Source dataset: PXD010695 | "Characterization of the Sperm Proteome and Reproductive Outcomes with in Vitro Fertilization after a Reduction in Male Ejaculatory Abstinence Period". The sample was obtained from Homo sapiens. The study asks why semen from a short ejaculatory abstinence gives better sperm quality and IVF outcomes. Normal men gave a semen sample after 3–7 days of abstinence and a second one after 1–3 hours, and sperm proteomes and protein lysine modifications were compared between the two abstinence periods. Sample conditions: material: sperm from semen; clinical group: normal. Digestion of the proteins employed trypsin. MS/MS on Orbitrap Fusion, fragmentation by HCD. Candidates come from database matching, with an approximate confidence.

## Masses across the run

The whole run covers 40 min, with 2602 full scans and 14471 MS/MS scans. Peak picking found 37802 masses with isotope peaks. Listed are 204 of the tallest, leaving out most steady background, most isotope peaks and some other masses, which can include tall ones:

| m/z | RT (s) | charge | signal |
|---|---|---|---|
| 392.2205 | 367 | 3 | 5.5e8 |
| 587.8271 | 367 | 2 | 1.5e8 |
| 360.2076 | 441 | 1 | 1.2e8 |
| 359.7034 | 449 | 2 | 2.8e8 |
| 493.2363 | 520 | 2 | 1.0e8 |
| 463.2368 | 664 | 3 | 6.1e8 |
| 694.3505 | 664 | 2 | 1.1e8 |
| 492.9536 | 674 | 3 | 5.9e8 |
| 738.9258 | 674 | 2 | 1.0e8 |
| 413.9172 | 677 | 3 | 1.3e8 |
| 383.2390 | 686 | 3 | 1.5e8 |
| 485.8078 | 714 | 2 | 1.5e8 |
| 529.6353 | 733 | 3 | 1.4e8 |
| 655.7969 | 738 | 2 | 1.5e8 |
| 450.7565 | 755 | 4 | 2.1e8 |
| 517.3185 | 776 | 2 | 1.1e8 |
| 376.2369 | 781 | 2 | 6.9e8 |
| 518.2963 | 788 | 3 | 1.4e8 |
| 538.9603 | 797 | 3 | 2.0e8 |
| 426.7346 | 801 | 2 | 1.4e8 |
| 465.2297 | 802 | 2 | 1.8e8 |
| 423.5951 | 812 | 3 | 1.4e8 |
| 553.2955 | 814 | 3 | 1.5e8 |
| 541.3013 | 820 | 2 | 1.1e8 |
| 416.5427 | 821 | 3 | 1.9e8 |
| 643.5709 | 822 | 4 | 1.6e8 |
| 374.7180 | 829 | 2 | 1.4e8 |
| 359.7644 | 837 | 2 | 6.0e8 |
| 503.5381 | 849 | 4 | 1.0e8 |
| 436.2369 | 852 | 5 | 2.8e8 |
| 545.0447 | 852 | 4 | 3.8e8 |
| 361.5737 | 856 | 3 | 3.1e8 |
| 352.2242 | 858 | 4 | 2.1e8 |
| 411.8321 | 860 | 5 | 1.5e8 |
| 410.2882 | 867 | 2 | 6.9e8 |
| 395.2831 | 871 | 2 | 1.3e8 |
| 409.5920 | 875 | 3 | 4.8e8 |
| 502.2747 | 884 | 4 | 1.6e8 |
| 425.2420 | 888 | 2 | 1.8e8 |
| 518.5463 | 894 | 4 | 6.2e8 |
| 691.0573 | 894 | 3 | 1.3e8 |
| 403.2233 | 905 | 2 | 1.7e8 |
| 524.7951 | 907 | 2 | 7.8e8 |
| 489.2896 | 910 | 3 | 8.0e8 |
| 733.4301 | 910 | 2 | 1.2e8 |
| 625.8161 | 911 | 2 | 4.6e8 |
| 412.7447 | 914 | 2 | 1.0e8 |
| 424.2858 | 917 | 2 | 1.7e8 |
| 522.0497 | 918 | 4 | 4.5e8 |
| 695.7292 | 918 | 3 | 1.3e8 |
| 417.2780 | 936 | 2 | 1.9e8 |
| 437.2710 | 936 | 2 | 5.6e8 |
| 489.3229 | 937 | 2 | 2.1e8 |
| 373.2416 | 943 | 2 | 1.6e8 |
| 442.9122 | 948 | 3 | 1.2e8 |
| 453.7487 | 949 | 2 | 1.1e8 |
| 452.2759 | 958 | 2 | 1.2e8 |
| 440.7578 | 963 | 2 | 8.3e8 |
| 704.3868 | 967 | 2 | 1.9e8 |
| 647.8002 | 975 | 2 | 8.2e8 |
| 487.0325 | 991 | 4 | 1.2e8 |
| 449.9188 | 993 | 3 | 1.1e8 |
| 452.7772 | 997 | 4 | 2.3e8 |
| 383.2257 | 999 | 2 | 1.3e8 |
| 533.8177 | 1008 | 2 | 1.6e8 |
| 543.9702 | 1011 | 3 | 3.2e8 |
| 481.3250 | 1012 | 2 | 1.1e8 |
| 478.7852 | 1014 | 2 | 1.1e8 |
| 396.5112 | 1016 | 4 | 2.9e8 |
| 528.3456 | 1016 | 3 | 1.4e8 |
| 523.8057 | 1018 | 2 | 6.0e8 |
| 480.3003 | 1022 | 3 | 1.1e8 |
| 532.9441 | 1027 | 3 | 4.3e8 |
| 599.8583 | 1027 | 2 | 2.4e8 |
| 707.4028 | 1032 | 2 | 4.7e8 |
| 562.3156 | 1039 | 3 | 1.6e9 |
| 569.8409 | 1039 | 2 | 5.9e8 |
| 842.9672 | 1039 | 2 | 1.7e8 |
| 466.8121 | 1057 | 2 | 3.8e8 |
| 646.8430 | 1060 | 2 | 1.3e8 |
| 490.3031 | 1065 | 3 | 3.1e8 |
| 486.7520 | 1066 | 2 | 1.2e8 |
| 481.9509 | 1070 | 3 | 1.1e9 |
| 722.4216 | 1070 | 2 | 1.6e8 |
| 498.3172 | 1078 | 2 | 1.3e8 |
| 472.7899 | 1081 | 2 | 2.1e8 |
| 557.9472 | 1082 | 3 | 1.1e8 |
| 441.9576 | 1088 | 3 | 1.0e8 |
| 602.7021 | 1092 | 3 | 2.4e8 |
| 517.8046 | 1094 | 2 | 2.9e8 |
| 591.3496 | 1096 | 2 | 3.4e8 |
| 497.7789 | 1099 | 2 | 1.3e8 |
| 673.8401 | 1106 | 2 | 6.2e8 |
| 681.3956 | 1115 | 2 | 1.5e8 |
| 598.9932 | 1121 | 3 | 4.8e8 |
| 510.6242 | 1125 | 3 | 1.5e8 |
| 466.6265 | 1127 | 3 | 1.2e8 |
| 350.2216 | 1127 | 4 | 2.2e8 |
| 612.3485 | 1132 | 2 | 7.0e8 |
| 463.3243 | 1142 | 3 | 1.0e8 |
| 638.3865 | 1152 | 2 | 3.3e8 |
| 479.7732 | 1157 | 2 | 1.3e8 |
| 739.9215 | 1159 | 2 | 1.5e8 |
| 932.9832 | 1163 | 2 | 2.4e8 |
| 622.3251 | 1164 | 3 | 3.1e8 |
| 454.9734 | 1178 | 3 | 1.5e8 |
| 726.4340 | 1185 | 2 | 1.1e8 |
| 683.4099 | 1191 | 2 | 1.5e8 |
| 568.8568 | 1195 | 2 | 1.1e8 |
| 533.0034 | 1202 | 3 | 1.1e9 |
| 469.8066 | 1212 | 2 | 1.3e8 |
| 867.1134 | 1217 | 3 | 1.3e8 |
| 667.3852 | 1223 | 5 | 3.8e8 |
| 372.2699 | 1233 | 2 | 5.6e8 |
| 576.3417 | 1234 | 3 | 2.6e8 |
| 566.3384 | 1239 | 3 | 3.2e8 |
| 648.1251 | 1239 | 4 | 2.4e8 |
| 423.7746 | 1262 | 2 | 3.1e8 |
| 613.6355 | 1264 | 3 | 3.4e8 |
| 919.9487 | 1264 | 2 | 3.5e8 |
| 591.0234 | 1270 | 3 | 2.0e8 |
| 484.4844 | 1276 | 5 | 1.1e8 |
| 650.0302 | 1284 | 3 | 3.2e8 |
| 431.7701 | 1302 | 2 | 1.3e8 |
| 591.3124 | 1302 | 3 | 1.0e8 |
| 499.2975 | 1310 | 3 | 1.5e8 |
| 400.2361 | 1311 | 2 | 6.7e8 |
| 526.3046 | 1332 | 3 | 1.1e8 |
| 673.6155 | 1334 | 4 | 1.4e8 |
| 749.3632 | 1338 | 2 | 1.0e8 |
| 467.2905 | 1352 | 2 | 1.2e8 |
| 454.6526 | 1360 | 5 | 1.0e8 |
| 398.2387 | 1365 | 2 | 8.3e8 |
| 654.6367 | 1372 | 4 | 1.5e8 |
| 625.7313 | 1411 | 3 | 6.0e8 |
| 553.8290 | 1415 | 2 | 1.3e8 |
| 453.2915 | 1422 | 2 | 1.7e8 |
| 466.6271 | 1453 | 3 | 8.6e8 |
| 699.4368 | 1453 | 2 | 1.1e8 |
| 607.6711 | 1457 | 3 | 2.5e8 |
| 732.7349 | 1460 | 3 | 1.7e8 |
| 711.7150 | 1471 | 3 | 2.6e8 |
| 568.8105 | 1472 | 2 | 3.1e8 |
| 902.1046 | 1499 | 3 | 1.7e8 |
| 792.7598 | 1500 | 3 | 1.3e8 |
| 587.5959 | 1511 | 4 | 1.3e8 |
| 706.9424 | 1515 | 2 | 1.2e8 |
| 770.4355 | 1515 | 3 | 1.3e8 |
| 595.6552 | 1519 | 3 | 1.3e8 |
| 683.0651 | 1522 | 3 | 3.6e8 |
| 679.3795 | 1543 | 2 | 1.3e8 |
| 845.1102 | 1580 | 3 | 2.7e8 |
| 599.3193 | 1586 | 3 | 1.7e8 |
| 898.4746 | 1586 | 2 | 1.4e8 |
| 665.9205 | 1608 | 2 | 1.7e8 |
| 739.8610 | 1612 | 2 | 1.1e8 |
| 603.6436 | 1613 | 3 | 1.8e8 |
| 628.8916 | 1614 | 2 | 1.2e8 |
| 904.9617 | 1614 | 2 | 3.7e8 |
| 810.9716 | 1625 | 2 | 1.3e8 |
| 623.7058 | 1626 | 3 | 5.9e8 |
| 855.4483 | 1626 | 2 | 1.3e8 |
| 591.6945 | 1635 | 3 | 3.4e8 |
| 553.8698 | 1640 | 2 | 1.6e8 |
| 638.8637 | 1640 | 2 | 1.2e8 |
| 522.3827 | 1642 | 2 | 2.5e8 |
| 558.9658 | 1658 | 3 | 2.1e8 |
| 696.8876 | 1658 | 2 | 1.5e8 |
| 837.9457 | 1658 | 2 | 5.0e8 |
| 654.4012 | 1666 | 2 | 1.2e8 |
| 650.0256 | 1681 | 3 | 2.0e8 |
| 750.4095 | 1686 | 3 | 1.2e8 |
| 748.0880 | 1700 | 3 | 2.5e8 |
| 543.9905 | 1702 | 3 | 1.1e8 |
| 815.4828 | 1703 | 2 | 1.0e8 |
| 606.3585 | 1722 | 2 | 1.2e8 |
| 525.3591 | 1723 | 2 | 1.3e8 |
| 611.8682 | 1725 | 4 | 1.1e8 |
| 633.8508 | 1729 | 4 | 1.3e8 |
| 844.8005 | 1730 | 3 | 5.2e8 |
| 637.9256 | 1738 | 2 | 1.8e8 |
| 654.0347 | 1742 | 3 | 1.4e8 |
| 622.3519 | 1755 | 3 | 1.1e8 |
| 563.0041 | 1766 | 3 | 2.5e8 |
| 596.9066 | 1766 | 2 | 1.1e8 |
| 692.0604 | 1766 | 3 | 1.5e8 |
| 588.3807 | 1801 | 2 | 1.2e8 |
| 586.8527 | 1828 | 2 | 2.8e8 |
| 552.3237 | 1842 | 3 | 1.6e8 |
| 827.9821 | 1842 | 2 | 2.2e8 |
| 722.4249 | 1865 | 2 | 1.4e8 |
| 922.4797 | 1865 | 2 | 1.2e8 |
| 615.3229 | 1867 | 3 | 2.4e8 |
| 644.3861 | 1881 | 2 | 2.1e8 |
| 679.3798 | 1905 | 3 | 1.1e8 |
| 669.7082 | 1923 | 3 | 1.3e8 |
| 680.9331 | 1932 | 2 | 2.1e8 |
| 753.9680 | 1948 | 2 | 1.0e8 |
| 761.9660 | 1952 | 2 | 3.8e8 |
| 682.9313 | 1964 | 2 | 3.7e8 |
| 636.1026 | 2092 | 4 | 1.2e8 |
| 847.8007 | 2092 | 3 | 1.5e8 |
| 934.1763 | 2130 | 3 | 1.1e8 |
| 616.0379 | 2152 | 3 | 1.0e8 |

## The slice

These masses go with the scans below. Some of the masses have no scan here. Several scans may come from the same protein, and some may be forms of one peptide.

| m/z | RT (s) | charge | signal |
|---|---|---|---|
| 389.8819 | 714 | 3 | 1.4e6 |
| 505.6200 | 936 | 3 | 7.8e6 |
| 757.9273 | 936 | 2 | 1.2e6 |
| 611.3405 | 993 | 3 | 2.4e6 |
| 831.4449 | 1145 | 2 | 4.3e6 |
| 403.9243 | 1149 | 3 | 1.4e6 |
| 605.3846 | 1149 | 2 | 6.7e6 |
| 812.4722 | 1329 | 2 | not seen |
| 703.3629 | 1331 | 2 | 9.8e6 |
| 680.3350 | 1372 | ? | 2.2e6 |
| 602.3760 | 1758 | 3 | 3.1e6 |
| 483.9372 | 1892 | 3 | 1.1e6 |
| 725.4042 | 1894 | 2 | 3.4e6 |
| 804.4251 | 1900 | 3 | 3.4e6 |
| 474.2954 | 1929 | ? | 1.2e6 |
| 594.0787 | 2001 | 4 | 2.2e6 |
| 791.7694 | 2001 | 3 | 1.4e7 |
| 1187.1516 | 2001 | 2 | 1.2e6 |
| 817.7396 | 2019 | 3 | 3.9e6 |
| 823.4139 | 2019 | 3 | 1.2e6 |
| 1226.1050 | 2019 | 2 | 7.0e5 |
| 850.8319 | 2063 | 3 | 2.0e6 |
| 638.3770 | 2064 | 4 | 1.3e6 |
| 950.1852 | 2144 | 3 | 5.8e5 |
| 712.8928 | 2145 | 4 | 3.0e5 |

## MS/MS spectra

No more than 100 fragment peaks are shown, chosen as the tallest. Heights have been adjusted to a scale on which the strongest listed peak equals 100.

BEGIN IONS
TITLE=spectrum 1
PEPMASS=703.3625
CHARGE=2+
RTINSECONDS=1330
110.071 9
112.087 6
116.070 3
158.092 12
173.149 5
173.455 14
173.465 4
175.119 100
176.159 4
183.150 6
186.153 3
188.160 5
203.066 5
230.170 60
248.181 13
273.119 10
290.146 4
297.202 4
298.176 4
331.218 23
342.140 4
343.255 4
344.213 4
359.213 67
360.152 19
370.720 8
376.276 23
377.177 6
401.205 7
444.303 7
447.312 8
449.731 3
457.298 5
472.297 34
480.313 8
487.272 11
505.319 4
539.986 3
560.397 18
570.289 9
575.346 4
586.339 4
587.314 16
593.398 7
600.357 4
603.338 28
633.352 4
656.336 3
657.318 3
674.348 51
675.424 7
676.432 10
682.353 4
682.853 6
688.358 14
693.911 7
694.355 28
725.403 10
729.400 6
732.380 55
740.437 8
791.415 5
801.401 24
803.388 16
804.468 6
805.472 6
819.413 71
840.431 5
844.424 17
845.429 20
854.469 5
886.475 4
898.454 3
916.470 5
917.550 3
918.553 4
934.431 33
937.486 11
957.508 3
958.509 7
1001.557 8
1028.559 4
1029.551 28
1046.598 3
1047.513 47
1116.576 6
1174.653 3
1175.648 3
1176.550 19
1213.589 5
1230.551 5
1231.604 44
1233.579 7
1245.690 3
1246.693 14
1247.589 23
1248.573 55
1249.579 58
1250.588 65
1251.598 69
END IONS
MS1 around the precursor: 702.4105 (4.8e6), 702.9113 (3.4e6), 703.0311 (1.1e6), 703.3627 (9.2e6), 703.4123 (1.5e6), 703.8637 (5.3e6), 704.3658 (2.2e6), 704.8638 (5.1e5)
Top candidate: [+229.1629]-ELMESPISDR
ID confidence: 99%
Protein: Dynein axonemal heavy chain 7 (DNAH7, Q8WXX0)
Peak identities: 112.087 imm R-NH3; 158.092 y1-NH3; 175.119 y1; 203.066 int. SD; 230.170 tag ion; 273.119 y2-NH3; 290.146 y2; 298.176 int. SPI; 331.218 a1; 359.213 b1; 360.152 y3-NH3; 377.177 y3; 444.303 a2; 472.297 b2; 570.289 y5-NH3; 575.346 a3; 587.314 y5; 603.338 b3; 656.336 y6-H2O; 657.318 y6-NH3; 674.348 y6; 694.355 precursor-H2O++; 732.380 b4; 791.415 a5; 801.401 b5-H2O; 803.388 y7; 819.413 b5; 898.454 b6-H2O; 916.470 b6; 934.431 y8; 1001.557 a7; 1029.551 b7; 1047.513 y9; 1116.576 b8; 1213.589 b9-H2O; 1231.604 b9
Likely interfering peptide: [+229.1629]-EQIEDLAK[+229.1629], charge 2, m/z 702.41; its peaks: 376.276 y1; 447.312 y2; 487.272 b2; 560.397 y3; 600.357 b3; 675.424 y4; 729.400 b4; 804.468 y5; 844.424 b5; 917.550 y6; 957.508 b6

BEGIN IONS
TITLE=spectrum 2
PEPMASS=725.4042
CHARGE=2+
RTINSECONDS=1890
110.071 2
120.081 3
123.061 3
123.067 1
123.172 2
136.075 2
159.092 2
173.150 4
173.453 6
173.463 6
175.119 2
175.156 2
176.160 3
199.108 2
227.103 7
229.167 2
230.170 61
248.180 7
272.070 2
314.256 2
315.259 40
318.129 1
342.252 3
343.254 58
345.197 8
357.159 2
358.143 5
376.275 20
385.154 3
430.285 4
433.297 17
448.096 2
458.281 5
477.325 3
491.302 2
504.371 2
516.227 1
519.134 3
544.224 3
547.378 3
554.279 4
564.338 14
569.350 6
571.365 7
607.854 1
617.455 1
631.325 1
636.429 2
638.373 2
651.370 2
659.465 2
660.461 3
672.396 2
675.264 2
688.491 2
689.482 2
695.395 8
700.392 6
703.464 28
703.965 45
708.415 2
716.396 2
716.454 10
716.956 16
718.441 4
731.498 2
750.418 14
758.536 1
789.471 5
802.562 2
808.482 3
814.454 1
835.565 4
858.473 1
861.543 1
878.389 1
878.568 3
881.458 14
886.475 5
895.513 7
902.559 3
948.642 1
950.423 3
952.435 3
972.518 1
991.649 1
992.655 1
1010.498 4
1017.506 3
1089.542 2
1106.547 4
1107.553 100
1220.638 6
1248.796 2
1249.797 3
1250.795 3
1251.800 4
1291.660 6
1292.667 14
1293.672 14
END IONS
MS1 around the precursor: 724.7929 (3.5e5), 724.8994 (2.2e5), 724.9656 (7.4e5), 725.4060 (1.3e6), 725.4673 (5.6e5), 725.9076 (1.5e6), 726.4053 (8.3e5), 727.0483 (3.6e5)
Top candidate: [+229.1629]-IPEMWMGK[+229.1629]
ID confidence: 99%
Protein: Dynein axonemal heavy chain 7 (DNAH7, Q8WXX0)
Peak identities: 159.092 imm W; 199.108 int. PE-CO; 227.103 int. PE; 230.170 tag ion; 315.259 a1; 318.129 int. MW; 343.254 b1; 358.143 int. PEM; 376.275 y1; 433.297 y2; 544.224 int. PEMW; 554.279 y7++; 564.338 y3; 569.350 b3; 672.396 a4; 675.264 int. PEMWM; 700.392 b4; 716.396 precursor-H2O++; 750.418 y4; 858.473 a5; 881.458 y5; 886.475 b5; 1010.498 y6; 1017.506 b6; 1089.542 y7-H2O; 1107.553 y7

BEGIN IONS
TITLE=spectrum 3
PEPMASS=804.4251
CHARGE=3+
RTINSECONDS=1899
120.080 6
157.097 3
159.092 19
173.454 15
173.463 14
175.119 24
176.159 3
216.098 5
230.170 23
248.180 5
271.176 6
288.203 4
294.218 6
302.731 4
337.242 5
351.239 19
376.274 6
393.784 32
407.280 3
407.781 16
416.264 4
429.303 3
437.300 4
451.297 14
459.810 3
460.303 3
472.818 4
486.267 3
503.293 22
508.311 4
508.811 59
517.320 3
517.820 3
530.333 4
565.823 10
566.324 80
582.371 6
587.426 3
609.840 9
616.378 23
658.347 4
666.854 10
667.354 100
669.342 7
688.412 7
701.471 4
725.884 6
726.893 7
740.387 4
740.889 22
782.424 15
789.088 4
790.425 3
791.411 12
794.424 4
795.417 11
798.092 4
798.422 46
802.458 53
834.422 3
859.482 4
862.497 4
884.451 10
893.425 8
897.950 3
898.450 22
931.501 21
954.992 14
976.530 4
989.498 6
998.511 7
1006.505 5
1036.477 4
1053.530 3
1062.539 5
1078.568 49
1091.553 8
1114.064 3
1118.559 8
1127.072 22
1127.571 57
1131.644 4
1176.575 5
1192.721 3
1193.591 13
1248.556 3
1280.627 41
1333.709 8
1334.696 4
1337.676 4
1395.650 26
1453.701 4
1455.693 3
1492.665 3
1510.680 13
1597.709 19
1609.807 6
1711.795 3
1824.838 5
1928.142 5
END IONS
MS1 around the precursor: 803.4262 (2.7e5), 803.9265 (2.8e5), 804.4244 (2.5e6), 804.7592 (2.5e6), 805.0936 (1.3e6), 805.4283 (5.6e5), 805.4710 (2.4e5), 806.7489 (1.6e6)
Top candidate: [+229.1629]-K[+229.1629]NISDDSDFEWLSQLR
ID confidence: 99%
Protein: Dynein axonemal heavy chain 7 (DNAH7, Q8WXX0)
Peak identities: 120.080 imm F; 159.092 imm W; 175.119 y1; 216.098 int. SQ; 230.170 tag ion; 271.176 y2-NH3; 288.203 y2; 294.218 b1++; 351.239 b2++; 407.781 b3++; 416.264 y3; 451.297 b4++; 486.267 y4-NH3; 503.293 y4; 508.811 b5++; 566.324 b6++; 587.426 b1; 609.840 b7++; 616.378 y5; 658.347 b8-H2O++; 667.354 b8++; 701.471 b2; 740.889 b9++; 798.422 precursor-H2O+++; 802.458 y6; 898.450 b11++; 931.501 y7; 954.992 b12++; 989.498 b13-H2O++; 998.511 b13++; 1053.530 b14-H2O++; 1062.539 b14++; 1078.568 y8; 1131.644 b6; 1176.575 y9-NH3; 1193.591 y9; 1280.627 y10; 1333.709 b8; 1395.650 y11; 1492.665 y12-H2O; 1510.680 y12; 1597.709 y13; 1609.807 b10; 1824.838 y15

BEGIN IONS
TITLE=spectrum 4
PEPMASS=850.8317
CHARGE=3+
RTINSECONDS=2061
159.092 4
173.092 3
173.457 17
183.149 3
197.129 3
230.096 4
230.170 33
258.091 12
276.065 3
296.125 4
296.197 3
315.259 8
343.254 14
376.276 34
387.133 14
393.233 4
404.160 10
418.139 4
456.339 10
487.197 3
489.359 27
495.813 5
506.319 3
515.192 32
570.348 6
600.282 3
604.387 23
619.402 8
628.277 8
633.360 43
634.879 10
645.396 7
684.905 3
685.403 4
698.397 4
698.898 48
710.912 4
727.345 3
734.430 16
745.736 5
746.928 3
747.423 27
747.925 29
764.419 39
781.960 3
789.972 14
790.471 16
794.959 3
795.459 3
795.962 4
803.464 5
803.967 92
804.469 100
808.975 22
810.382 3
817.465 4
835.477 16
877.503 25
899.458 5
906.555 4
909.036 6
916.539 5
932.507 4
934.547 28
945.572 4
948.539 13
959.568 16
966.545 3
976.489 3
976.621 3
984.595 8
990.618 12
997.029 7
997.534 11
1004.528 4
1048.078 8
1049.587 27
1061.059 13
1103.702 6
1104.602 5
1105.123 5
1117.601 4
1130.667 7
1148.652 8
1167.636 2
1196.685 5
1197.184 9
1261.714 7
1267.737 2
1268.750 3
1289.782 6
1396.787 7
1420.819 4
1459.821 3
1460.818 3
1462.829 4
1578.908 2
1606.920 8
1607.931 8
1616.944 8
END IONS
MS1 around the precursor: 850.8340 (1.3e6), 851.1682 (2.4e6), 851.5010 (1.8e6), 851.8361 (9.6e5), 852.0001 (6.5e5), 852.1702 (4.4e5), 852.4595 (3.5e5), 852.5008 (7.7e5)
Top candidate: [+229.1629]-ILYDTVPVMWLK[+229.1629]PC[+57.0215]K[+229.1629]
ID confidence: 99%
Protein: Dynein axonemal heavy chain 7 (DNAH7, Q8WXX0)
Peak identities: 159.092 imm W; 230.170 tag ion; 296.197 int. VPV; 315.259 a1; 343.254 b1; 376.276 y1; 456.339 b2; 495.813 y4++; 619.402 b3; 633.360 y3; 645.396 y6++; 710.912 y7++; 734.430 b4; 808.975 y9++; 817.465 b5-H2O; 835.477 b5; 906.555 a6; 909.036 y11++; 916.539 b6-H2O; 934.547 b6; 959.568 b12++; 966.545 y12++; 984.595 int. PVMWLK[+229.1629]; 990.618 y4; 1048.078 y13++; 1103.702 y5; 1130.667 b8; 1261.714 b9; 1289.782 y6; 1420.819 y7; 1616.944 y9

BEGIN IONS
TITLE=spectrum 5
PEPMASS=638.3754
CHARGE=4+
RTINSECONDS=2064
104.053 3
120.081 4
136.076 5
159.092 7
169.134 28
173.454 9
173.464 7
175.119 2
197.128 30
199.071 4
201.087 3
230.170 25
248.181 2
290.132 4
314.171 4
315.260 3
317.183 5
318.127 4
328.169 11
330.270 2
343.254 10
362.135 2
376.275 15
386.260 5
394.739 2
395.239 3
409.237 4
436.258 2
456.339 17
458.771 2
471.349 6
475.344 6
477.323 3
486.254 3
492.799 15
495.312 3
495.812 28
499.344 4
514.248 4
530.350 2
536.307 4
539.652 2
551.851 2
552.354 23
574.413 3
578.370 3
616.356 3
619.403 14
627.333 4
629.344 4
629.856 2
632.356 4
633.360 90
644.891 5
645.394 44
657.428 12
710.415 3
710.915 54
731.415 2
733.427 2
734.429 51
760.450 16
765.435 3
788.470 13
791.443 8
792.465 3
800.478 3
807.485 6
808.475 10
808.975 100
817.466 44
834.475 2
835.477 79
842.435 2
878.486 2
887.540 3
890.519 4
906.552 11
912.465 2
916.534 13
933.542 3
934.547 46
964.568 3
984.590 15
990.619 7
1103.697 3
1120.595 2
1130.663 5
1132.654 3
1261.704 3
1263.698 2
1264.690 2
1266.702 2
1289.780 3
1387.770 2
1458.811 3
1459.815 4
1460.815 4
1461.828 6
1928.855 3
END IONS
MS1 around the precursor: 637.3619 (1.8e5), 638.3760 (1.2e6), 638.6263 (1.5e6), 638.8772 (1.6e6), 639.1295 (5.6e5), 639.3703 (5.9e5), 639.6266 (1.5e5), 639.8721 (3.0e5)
Same neutral mass as scan 4, in a different charge state and at about the same time. The peaks in common include that scan's y3, y4, y4++, y5, y6, y6++, y7++ and y9++.
Top candidate: [+229.1629]-ILYDTVPVMWLK[+229.1629]PC[+57.0215]K[+229.1629]
ID confidence: 99%
Protein: Dynein axonemal heavy chain 7 (DNAH7, Q8WXX0)
Peak identities: 104.053 imm M; 136.076 imm Y; 159.092 imm W; 169.134 int. VP-CO; 197.128 int. VP; 230.170 tag ion; 290.132 int. MW-CO; 315.260 a1; 317.183 y3++; 318.127 int. MW; 328.169 int. PVM; 343.254 b1; 376.275 y1; 456.339 b2; 471.349 int. LK[+229.1629]; 495.812 y4++; 514.248 int. PVMW; 536.307 y2; 539.652 y9+++; 552.354 y5++; 619.403 b3; 627.333 int. PVMWL; 633.360 y3; 645.394 y6++; 657.428 int. WLK[+229.1629]; 710.915 y7++; 734.429 b4; 760.450 y8++; 788.470 int. MWLK[+229.1629]; 807.485 a5; 808.975 y9++; 817.466 b5-H2O; 835.477 b5; 906.552 a6; 916.534 b6-H2O; 934.547 b6; 984.590 int. PVMWLK[+229.1629]; 990.619 y4; 1103.697 y5; 1130.663 b8; 1261.704 b9; 1289.780 y6

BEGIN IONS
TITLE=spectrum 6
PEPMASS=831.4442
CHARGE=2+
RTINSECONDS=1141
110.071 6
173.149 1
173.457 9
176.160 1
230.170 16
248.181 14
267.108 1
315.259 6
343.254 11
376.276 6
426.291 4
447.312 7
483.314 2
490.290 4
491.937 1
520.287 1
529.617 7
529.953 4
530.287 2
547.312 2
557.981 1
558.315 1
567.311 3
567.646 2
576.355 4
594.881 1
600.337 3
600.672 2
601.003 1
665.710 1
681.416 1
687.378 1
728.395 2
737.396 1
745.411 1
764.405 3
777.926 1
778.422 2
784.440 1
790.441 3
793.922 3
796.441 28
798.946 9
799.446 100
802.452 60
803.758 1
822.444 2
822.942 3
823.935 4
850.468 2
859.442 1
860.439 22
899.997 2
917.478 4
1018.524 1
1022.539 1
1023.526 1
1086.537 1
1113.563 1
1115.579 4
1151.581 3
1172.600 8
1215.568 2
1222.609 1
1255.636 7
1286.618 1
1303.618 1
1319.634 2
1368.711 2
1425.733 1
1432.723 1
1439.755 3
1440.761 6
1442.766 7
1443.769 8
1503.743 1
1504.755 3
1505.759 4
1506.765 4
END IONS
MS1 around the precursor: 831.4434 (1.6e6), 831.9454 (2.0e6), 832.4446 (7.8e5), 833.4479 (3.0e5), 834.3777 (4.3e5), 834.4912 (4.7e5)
Top candidate: [+229.1629]-LM[+15.9949]GPTDPEEAK[+229.1629]
ID confidence: 99%
Protein: Thioredoxin domain-containing protein 3 (NME8, Q8N427)
Peak identities: 230.170 tag ion; 315.259 a1; 343.254 b1; 376.276 y1; 426.291 b2-CH4SO; 447.312 y2; 483.314 b3-CH4SO; 490.290 b2; 547.312 b3; 576.355 y3; 681.416 b5-CH4SO; 745.411 b5; 784.440 y5-H2O; 796.441 b6-CH4SO; 799.446 precursor-CH4SO++; 802.452 y5; 822.444 precursor-H2O++; 822.942 precursor-H2O++ isotope; 860.439 b6; 917.478 y6; 1018.524 y7; 1022.539 b8-CH4SO; 1086.537 b8; 1115.579 y8; 1151.581 b9-CH4SO; 1172.600 y9; 1215.568 b9; 1222.609 b10-CH4SO; 1255.636 y10-CH4SO; 1286.618 b10; 1319.634 y10

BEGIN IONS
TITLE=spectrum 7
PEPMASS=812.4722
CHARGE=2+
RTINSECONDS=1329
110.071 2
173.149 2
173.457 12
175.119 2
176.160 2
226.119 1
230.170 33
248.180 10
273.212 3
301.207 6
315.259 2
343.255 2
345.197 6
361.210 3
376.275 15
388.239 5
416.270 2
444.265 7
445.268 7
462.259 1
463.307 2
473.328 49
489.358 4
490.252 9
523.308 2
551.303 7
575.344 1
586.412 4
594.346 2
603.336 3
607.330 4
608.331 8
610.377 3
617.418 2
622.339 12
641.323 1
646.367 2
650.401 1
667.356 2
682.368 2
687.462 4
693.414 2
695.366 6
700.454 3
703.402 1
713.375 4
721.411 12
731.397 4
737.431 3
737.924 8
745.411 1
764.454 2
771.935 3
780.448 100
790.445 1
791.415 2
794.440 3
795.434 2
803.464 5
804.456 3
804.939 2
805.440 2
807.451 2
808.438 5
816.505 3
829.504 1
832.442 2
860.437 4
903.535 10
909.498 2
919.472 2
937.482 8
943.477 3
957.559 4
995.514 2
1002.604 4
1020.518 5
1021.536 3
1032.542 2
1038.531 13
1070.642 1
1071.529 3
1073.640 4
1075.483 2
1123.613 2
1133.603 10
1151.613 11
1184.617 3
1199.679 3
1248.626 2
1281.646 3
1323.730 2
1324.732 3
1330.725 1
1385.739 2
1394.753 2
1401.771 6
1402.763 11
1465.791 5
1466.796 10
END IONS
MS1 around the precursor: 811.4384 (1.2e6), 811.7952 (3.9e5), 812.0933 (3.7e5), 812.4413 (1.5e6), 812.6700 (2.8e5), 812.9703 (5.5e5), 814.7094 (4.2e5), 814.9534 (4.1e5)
Top candidate: [+229.1629]-ASYAVSETIPK[+229.1629]
ID confidence: 99%
Protein: Xaa-Pro aminopeptidase 1 (XPNPEP1, Q9NQW7)
Peak identities: 230.170 tag ion; 273.212 a1; 301.207 b1; 376.275 y1; 388.239 b2; 473.328 y2; 523.308 a3; 551.303 b3; 586.412 y3; 594.346 a4; 622.339 b4; 687.462 y4; 693.414 a5; 703.402 b5-H2O; 721.411 b5; 780.448 a6; 803.464 precursor-H2O++; 808.438 b6; 816.505 y5; 903.535 y6; 919.472 b7-H2O; 937.482 b7; 1002.604 y7; 1020.518 b8-H2O; 1038.531 b8; 1073.640 y8; 1123.613 a9; 1133.603 b9-H2O; 1151.613 b9; 1323.730 y10; 1324.732 y10 isotope

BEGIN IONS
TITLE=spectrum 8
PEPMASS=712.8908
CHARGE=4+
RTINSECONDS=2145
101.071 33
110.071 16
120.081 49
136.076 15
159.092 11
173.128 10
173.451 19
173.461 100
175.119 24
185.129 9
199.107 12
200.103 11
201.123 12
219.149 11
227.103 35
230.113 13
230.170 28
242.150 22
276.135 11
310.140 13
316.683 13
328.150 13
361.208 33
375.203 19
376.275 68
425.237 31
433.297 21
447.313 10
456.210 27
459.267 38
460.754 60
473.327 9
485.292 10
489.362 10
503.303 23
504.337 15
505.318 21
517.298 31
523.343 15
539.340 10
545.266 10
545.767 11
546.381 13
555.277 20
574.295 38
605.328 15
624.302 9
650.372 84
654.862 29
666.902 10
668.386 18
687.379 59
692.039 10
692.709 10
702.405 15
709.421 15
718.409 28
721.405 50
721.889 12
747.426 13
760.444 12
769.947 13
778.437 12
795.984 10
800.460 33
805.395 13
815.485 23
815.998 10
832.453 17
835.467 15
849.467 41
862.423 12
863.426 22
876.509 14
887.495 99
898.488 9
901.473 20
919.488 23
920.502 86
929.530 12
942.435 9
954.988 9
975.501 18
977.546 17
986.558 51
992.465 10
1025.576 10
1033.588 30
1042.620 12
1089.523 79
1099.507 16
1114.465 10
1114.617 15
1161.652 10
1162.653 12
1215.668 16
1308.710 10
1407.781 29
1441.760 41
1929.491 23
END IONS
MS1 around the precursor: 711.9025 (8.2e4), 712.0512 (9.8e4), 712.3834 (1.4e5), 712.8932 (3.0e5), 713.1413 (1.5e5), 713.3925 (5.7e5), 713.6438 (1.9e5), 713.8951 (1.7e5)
Top candidate: [+229.1629]-TATFAQALQFVPETQVSLLDNGLR
ID confidence: 99%
Protein: Cytochrome b-c1 complex subunit 1, mitochondrial (UQCRC1, P31930)
Peak identities: 101.071 imm Q; 120.081 imm F; 175.119 y1; 230.170 tag ion; 310.140 int. PET-H2O; 328.150 int. PET; 375.203 int. QFV; 456.210 int. PETQ; 459.267 y4; 485.292 b3-H2O; 503.303 b3; 555.277 int. PETQV; 574.295 y5; 650.372 b4; 687.379 y6; 721.405 b5; 800.460 y7; 849.467 b6; 887.495 y8; 920.502 b7; 986.558 y9; 1033.588 b8; 1114.617 y10; 1161.652 b9; 1162.653 b9 isotope; 1215.668 y11; 1308.710 b10; 1407.781 b11; 1441.760 y13

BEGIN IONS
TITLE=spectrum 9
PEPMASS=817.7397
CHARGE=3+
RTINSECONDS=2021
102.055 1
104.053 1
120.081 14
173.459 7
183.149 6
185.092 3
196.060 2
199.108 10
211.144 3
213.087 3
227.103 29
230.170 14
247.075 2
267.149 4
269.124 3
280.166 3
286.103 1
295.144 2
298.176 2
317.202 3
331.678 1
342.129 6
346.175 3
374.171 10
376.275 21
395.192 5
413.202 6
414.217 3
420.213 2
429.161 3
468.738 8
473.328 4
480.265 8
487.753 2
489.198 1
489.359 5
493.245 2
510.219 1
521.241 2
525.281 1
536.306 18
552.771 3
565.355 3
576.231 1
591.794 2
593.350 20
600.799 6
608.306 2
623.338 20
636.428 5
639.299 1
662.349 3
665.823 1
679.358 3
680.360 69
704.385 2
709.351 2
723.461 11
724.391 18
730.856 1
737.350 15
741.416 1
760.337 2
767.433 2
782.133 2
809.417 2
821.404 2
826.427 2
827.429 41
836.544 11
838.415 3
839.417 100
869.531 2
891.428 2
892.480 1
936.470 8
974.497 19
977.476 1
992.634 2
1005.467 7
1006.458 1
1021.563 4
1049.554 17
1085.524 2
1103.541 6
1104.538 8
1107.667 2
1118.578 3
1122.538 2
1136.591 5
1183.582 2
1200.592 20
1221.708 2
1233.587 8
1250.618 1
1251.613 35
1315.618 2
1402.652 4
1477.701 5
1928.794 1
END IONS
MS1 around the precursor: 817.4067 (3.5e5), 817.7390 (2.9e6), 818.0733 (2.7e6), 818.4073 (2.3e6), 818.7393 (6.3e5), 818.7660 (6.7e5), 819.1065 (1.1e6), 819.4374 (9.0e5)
Top candidate: [+229.1629]-SYLMDPISDPEFFGSC[+57.0215]K[+229.1629]
ID confidence: 99%
Protein: Dynein axonemal heavy chain 7 (DNAH7, Q8WXX0)
Peak identities: 102.055 imm E; 104.053 imm M; 120.081 imm F; 183.149 int. PI-CO; 185.092 int. DP-CO; 199.108 int. PE-CO; 211.144 int. PI; 213.087 int. DP; 227.103 int. PE; 230.170 tag ion; 247.075 int. MD; 267.149 int. FF-CO; 280.166 int. PIS-H2O; 295.144 int. FF; 298.176 int. PIS; 317.202 b1; 331.678 y4-H2O++; 342.129 int. DPE; 374.171 int. PEF; 376.275 y1; 413.202 int. DPIS; 414.217 y5++; 429.161 int. SDPE; 480.265 b2; 487.753 y6++; 489.198 int. DPEF; 521.241 int. PEFF; 536.306 y2; 565.355 a3; 591.794 y8-H2O++; 593.350 b3; 600.799 y8++; 623.338 y3; 639.299 int. PISDPE; 662.349 y4-H2O; 680.360 y4; 724.391 b4; 809.417 y5-H2O; 821.404 b5-H2O; 827.429 y5; 839.417 b5; 936.470 b6; 974.497 y6; 977.476 y15-H2O++; 1021.563 a7; 1049.554 b7; 1085.524 y7-H2O; 1103.541 y7; 1118.578 b8-H2O; 1136.591 b8; 1200.592 y8; 1251.613 b9; 1315.618 y9; 1402.652 y10; 1477.701 b11

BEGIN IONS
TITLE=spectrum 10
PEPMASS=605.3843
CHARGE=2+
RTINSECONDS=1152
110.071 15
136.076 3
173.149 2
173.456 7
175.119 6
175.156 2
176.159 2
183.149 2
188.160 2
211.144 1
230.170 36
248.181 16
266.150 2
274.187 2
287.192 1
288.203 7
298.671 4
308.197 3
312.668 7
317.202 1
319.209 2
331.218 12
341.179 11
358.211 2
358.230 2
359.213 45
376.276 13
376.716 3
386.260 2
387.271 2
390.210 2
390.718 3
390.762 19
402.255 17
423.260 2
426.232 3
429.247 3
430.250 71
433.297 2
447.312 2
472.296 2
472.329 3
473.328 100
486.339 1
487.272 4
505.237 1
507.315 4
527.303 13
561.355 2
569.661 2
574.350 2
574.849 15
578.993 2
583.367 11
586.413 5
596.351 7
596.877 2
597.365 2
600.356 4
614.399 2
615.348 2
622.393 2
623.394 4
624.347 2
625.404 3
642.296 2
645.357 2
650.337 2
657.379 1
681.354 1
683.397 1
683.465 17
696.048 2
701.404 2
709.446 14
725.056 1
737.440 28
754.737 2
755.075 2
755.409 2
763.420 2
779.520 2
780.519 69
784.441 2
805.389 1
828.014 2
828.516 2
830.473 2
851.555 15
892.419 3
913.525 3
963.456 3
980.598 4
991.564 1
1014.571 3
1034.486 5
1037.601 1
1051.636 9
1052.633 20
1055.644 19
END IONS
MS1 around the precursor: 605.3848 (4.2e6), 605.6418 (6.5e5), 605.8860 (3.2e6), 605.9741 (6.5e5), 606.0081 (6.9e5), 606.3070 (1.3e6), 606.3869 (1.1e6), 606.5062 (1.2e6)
Top candidate: [+229.1629]-EAPPIPK[+229.1629]
ID confidence: 99%
Protein: Dynein axonemal heavy chain 7 (DNAH7, Q8WXX0)
Peak identities: 183.149 int. PI-CO; 211.144 int. PI; 230.170 tag ion; 266.150 int. APP; 308.197 int. PPI; 331.218 a1; 359.213 b1; 376.276 y1; 390.762 y5++; 402.255 a2; 430.250 b2; 473.328 y2; 527.303 b3; 586.413 y3; 596.877 precursor-NH3++; 683.465 y4; 709.446 a5; 737.440 b5; 780.519 y5; 851.555 y6
Likely interfering peptide: [+229.1629]-EIQTTTGNQQVLVR, charge 3, m/z 606.01; its peaks: 175.119 y1; 274.187 y2; 387.271 y3; 472.296 b2; 486.339 y4; 600.356 b3; 614.399 y5; 701.404 b4; 913.525 y8; 1014.571 y9

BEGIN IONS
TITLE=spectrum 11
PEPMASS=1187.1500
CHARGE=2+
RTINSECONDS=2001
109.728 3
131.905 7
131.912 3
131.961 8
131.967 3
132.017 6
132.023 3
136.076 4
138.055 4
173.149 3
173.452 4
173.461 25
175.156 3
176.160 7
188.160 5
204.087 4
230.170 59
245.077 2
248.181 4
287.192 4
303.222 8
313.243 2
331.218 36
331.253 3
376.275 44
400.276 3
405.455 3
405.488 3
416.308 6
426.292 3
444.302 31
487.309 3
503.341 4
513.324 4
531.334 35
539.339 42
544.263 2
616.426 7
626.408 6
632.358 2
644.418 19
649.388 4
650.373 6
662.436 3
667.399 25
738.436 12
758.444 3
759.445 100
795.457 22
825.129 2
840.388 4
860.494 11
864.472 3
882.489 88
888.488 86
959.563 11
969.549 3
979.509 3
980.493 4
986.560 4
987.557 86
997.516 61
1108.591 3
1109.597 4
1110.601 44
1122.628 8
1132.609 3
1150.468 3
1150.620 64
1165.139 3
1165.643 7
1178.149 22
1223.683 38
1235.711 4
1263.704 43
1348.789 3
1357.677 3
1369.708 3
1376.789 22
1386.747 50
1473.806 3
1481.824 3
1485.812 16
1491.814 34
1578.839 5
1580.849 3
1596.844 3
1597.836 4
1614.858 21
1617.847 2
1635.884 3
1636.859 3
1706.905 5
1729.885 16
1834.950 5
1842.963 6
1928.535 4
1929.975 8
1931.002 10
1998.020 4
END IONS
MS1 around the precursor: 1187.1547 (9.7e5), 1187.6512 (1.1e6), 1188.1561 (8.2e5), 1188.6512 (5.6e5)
Top candidate: [+229.1629]-TLSLDEVYLIDSGAQYK[+229.1629]
ID confidence: 99%
Protein: Xaa-Pro aminopeptidase 1 (XPNPEP1, Q9NQW7)
Peak identities: 136.076 imm Y; 230.170 tag ion; 245.077 int. DE; 303.222 a1; 331.218 b1; 376.275 y1; 416.308 a2; 426.292 b2-H2O; 444.302 b2; 503.341 a3; 513.324 b3-H2O; 531.334 b3; 539.339 y2; 616.426 a4; 626.408 b4-H2O; 644.418 b4; 649.388 y3-H2O; 650.373 y3-NH3; 667.399 y3; 738.436 y4; 759.445 b5; 795.457 y5; 860.494 a6; 864.472 y6-H2O; 882.489 y6; 888.488 b6; 959.563 a7; 969.549 b7-H2O; 979.509 y7-H2O; 980.493 y7-NH3; 987.557 b7; 997.516 y7; 1110.601 y8; 1122.628 a8; 1132.609 b8-H2O; 1150.620 b8; 1178.149 precursor-H2O++; 1223.683 y9; 1235.711 a9; 1263.704 b9; 1348.789 a10; 1369.708 y10-NH3; 1376.789 b10; 1386.747 y10; 1473.806 b11-H2O; 1485.812 y11; 1491.814 b11; 1578.839 b12; 1596.844 y12-H2O; 1597.836 y12-NH3; 1614.858 y12; 1617.847 b13-H2O; 1706.905 b14; 1729.885 y13; 1834.950 b15; 1842.963 y14; 1998.020 b16

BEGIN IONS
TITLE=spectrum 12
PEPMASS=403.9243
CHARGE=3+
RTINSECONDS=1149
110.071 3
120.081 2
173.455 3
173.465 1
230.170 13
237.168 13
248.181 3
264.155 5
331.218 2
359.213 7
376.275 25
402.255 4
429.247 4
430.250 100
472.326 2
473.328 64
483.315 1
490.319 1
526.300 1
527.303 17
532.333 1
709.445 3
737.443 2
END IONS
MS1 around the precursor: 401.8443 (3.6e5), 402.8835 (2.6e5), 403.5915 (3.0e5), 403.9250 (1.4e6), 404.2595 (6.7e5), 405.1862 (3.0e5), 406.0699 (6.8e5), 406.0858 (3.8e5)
The same neutral mass as scan 10, in a different charge state and at about the same time. Recurring here: that scan's b1, b2, b3, b5, y1 and y2.
Top candidate: [+229.1629]-EAPPIPK[+229.1629]
ID confidence: 98%
Protein: Dynein axonemal heavy chain 7 (DNAH7, Q8WXX0)
Peak identities: 230.170 tag ion; 237.168 y2++; 331.218 a1; 359.213 b1; 376.275 y1; 402.255 a2; 430.250 b2; 473.328 y2; 527.303 b3; 709.445 a5; 737.443 b5

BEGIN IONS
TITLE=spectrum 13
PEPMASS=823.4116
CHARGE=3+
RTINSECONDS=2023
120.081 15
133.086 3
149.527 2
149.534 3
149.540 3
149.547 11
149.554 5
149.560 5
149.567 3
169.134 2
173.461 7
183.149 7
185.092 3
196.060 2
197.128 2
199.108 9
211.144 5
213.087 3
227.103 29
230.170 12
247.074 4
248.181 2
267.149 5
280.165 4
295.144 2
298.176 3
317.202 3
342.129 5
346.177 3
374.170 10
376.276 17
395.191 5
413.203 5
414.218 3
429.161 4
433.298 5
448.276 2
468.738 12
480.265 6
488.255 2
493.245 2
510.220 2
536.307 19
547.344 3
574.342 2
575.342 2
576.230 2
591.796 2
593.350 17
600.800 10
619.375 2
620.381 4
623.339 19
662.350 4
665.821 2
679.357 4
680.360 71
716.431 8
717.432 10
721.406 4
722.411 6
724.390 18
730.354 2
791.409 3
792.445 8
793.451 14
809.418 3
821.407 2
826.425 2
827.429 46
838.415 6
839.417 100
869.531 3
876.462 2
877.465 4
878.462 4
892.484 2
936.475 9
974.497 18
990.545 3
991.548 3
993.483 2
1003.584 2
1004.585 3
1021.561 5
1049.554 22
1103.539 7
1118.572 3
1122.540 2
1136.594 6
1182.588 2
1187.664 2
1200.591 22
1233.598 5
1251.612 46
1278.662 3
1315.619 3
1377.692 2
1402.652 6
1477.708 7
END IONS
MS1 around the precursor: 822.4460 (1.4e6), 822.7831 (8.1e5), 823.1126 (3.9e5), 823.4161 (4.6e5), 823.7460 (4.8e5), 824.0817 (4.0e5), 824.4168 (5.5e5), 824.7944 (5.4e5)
Top candidate: [+229.1629]-SYLMDPISDP[+15.9949]EFFGSC[+57.0215]K[+229.1629] with an M+1 precursor
ID confidence: 90%
Protein: Dynein axonemal heavy chain 7 (DNAH7, Q8WXX0)
Peak identities: 120.081 imm F; 183.149 int. PI-CO; 185.092 int. DP-CO; 211.144 int. PI; 213.087 int. DP; 230.170 tag ion; 247.074 int. MD; 267.149 int. FF-CO; 280.165 int. PIS-H2O; 295.144 int. FF; 298.176 int. PIS; 317.202 b1; 376.276 y1; 413.203 int. DPIS; 414.218 y5++; 480.265 b2; 536.307 y2; 575.342 b3-H2O; 593.350 b3; 623.339 y3; 662.350 y4-H2O; 680.360 y4; 724.390 b4; 809.418 y5-H2O; 821.407 b5-H2O; 827.429 y5; 839.417 b5; 936.475 b6; 974.497 y6; 1021.561 a7; 1049.554 b7; 1103.539 y7; 1118.572 b8-H2O; 1136.594 b8; 1233.598 b9-H2O; 1251.612 b9

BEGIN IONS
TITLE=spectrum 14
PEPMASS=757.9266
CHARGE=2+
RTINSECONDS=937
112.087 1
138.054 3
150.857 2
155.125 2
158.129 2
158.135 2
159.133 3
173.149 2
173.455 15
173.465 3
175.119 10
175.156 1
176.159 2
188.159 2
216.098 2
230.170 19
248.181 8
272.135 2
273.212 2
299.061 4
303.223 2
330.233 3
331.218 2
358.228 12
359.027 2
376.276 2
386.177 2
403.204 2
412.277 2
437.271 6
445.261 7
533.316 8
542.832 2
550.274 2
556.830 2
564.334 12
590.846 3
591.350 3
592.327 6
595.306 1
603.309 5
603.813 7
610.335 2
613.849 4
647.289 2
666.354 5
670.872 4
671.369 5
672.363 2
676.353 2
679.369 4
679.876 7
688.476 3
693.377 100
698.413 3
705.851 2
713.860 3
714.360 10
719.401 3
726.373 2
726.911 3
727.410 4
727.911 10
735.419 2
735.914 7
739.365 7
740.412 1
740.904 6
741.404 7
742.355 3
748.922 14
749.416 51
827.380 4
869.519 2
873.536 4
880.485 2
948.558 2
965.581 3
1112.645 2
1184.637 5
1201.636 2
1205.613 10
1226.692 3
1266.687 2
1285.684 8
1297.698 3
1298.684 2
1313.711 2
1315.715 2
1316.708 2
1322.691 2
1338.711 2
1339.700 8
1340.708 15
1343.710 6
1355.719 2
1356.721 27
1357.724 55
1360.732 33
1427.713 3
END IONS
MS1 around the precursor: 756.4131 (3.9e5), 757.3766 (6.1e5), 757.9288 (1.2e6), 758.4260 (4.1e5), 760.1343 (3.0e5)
Top candidate: [+229.1629]-TK[+229.1629]YNFNNR
ID confidence: 99%
Protein: Xaa-Pro aminopeptidase 1 (XPNPEP1, Q9NQW7)
Peak identities: 112.087 imm R-NH3; 175.119 y1; 230.170 tag ion; 272.135 y2-NH3; 303.223 a1; 331.218 b1; 386.177 y3-NH3; 403.204 y3; 550.274 y4; 556.830 b5++; 613.849 b6++; 647.289 y5-NH3; 670.872 b7++; 671.369 b7++ isotope; 688.476 b2; 748.922 precursor-H2O++; 749.416 precursor-NH3++; 827.380 y6; 948.558 b4-NH3; 965.581 b4; 1112.645 b5; 1184.637 y7; 1226.692 b6

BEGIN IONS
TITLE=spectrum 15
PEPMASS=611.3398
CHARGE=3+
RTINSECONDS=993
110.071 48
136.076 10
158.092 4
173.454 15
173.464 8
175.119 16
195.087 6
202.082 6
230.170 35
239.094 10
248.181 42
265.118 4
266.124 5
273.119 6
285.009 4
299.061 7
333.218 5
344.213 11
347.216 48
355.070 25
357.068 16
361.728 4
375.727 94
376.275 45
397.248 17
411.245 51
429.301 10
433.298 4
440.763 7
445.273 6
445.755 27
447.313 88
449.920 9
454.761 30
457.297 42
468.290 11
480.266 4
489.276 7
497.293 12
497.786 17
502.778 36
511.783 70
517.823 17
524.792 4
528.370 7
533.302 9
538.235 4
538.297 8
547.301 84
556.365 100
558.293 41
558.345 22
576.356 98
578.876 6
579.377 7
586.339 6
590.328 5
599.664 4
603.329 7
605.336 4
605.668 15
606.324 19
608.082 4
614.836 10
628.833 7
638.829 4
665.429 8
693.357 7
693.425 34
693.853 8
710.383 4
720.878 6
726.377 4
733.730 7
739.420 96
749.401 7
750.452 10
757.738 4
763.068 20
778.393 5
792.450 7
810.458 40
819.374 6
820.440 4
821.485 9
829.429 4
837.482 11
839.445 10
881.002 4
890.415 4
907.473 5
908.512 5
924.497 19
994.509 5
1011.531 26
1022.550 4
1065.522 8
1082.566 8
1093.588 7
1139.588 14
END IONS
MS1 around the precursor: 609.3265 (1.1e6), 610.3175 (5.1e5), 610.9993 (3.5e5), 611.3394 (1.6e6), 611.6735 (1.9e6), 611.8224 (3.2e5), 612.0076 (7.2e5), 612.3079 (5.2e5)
Top candidate: [+229.1629]-NIVHGASNAYEAK[+229.1629]
ID confidence: 99%
Protein: Thioredoxin domain-containing protein 3 (NME8, Q8N427)
Peak identities: 110.071 imm H; 136.076 imm Y; 195.087 int. HG; 202.082 int. SN; 230.170 tag ion; 266.124 int. HGA; 273.119 int. ASN; 344.213 b1; 347.216 b4++; 375.727 b5++; 376.275 y1; 411.245 b6++; 429.301 a2; 445.755 b7-H2O++; 447.313 y2; 454.761 b7++; 457.297 b2; 502.778 b8-H2O++; 511.783 b8++; 528.370 a3; 538.297 b9-H2O++; 547.301 b9++; 556.365 b3; 558.345 y3-H2O; 576.356 y3; 605.336 precursor-H2O+++; 605.668 precursor-NH3+++; 628.833 b10++; 638.829 y10++; 665.429 a4; 693.357 b11++; 693.425 b4; 693.853 b11++ isotope; 739.420 y4; 750.452 b5; 792.450 y5-H2O; 810.458 y5; 821.485 b6; 907.473 y6-NH3; 908.512 b7; 924.497 y6; 994.509 y7-NH3; 1011.531 y7; 1022.550 b8; 1082.566 y8; 1093.588 b9; 1139.588 y9

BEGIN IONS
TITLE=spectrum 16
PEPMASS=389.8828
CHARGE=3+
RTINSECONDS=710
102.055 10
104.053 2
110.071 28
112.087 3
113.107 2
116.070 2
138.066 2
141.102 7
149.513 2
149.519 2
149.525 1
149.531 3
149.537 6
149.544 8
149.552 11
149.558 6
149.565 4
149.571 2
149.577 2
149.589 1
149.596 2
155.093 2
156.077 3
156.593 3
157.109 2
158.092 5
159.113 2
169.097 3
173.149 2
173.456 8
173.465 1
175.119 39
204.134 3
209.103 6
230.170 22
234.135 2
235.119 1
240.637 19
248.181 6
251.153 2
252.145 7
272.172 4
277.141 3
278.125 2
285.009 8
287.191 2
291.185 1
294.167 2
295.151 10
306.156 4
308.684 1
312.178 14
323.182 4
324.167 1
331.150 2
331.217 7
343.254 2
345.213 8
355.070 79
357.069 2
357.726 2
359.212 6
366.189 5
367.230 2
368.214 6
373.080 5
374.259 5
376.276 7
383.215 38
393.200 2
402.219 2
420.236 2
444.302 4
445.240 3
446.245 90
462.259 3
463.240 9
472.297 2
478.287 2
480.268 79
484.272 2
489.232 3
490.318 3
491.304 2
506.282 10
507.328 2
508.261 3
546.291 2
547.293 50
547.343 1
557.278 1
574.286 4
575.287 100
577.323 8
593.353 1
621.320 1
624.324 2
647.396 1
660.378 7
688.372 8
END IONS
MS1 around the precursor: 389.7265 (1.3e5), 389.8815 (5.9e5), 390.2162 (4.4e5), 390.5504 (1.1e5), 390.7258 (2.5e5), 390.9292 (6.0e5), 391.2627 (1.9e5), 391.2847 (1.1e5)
Top candidate: [+229.1629]-TDELPAHR
ID confidence: 99%
Protein: Dynein axonemal heavy chain 7 (DNAH7, Q8WXX0)
Peak identities: 102.055 imm E; 110.071 imm H; 112.087 imm R-NH3; 141.102 int. PA-CO; 156.593 y2++; 157.109 y1-H2O; 158.092 y1-NH3; 169.097 int. PA; 175.119 y1; 209.103 int. AH; 230.170 tag ion; 240.637 y4++; 294.167 y2-H2O; 295.151 y2-NH3; 306.156 int. PAH; 312.178 y2; 331.217 b1; 366.189 y3-NH3; 383.215 y3; 446.245 b2; 462.259 y4-H2O; 463.240 y4-NH3; 480.268 y4; 547.293 a3; 557.278 b3-H2O; 575.287 b3; 593.353 y5; 660.378 a4; 688.372 b4

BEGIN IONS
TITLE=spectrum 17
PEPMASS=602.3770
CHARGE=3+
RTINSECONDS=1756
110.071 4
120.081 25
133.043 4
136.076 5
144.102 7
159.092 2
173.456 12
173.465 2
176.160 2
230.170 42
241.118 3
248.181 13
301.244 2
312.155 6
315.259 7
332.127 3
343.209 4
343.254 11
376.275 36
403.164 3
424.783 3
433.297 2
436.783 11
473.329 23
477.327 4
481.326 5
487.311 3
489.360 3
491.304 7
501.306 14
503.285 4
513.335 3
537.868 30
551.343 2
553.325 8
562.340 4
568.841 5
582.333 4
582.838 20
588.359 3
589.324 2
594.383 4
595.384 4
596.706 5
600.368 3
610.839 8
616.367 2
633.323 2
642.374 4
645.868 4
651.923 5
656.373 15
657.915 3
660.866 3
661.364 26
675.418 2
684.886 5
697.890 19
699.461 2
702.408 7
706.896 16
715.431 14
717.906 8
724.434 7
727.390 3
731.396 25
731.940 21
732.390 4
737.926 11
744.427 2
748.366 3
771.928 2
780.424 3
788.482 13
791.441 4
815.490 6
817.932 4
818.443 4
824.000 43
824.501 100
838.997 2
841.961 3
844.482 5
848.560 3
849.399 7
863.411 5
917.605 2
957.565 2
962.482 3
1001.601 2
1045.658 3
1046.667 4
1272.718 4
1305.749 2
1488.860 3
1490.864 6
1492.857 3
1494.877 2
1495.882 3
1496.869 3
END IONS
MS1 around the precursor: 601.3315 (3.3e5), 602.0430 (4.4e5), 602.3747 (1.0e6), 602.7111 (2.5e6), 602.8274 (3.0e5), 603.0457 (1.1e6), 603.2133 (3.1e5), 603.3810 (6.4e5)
Top candidate: [+229.1629]-IC[+57.0215]LDILK[+229.1629]DK[+229.1629]
ID confidence: 99%
Protein: Ubiquitin-conjugating enzyme E2 N (UBE2N, P61088)
Peak identities: 133.043 imm C(cam); 230.170 tag ion; 315.259 a1; 343.254 b1; 376.275 y1; 424.783 y3++; 481.326 y4++; 491.304 y2; 503.285 b2; 537.868 y5++; 595.384 y6++; 596.706 precursor-NH3+++; 616.367 b3; 651.923 y7++; 657.915 b7++; 699.461 int. DILK[+229.1629]; 715.431 b8++; 731.396 b4; 731.940 y8++; 844.482 b5; 848.560 y3; 957.565 b6

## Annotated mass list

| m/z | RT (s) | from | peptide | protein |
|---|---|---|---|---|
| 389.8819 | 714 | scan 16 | [+229.1629]-TDELPAHR | DNAH7 |
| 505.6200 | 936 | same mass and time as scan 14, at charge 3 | [+229.1629]-TK[+229.1629]YNFNNR | XPNPEP1 |
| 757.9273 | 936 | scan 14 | [+229.1629]-TK[+229.1629]YNFNNR | XPNPEP1 |
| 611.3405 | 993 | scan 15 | [+229.1629]-NIVHGASNAYEAK[+229.1629] | NME8 |
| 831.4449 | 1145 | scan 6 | [+229.1629]-LM[+15.9949]GPTDPEEAK[+229.1629] | NME8 |
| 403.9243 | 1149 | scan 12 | [+229.1629]-EAPPIPK[+229.1629] | DNAH7 |
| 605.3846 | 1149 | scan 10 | [+229.1629]-EAPPIPK[+229.1629] | DNAH7 |
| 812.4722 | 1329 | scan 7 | [+229.1629]-ASYAVSETIPK[+229.1629] | XPNPEP1 |
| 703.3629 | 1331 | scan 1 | [+229.1629]-ELMESPISDR | DNAH7 |
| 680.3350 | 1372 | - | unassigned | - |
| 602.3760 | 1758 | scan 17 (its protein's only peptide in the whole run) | [+229.1629]-IC[+57.0215]LDILK[+229.1629]DK[+229.1629] | UBE2N (rests on one peptide) |
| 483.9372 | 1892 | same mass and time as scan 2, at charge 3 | [+229.1629]-IPEMWMGK[+229.1629] | DNAH7 |
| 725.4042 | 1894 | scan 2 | [+229.1629]-IPEMWMGK[+229.1629] | DNAH7 |
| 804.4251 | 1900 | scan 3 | [+229.1629]-K[+229.1629]NISDDSDFEWLSQLR | DNAH7 |
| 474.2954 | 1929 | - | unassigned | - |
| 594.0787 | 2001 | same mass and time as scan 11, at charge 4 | [+229.1629]-TLSLDEVYLIDSGAQYK[+229.1629] | XPNPEP1 |
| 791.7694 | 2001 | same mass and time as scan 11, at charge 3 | [+229.1629]-TLSLDEVYLIDSGAQYK[+229.1629] | XPNPEP1 |
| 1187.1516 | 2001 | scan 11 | [+229.1629]-TLSLDEVYLIDSGAQYK[+229.1629] | XPNPEP1 |
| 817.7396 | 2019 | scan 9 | [+229.1629]-SYLMDPISDPEFFGSC[+57.0215]K[+229.1629] | DNAH7 |
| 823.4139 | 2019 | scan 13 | [+229.1629]-SYLMDPISDP[+15.9949]EFFGSC[+57.0215]K[+229.1629] with an M+1 precursor | DNAH7 |
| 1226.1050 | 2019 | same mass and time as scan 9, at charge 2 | [+229.1629]-SYLMDPISDPEFFGSC[+57.0215]K[+229.1629] | DNAH7 |
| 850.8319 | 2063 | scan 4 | [+229.1629]-ILYDTVPVMWLK[+229.1629]PC[+57.0215]K[+229.1629] | DNAH7 |
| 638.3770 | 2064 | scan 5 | [+229.1629]-ILYDTVPVMWLK[+229.1629]PC[+57.0215]K[+229.1629] | DNAH7 |
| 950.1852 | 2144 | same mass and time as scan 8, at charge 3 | [+229.1629]-TATFAQALQFVPETQVSLLDNGLR | UQCRC1 |
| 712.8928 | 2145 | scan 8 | [+229.1629]-TATFAQALQFVPETQVSLLDNGLR | UQCRC1 |

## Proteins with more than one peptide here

- Scans 1, 2, 3, 4, 5, 9, 10, 12, 13 and 16: 7 peptides of Dynein axonemal heavy chain 7 (DNAH7, Q8WXX0). These scans cover residues 239-246, 1256-1271, 1875-1884, 1935-1941, 3554-3570, 3832-3839 and 3949-3963 of its 4024 residues.
- Scans 6 and 15: 2 peptides of Thioredoxin domain-containing protein 3 (NME8, Q8N427). These scans cover residues 535-545 and 563-575 of its 588 residues.
- Scans 7, 11 and 14: 3 peptides of Xaa-Pro aminopeptidase 1 (XPNPEP1, Q9NQW7). These scans cover residues 294-304, 405-421 and 547-554 of its 623 residues.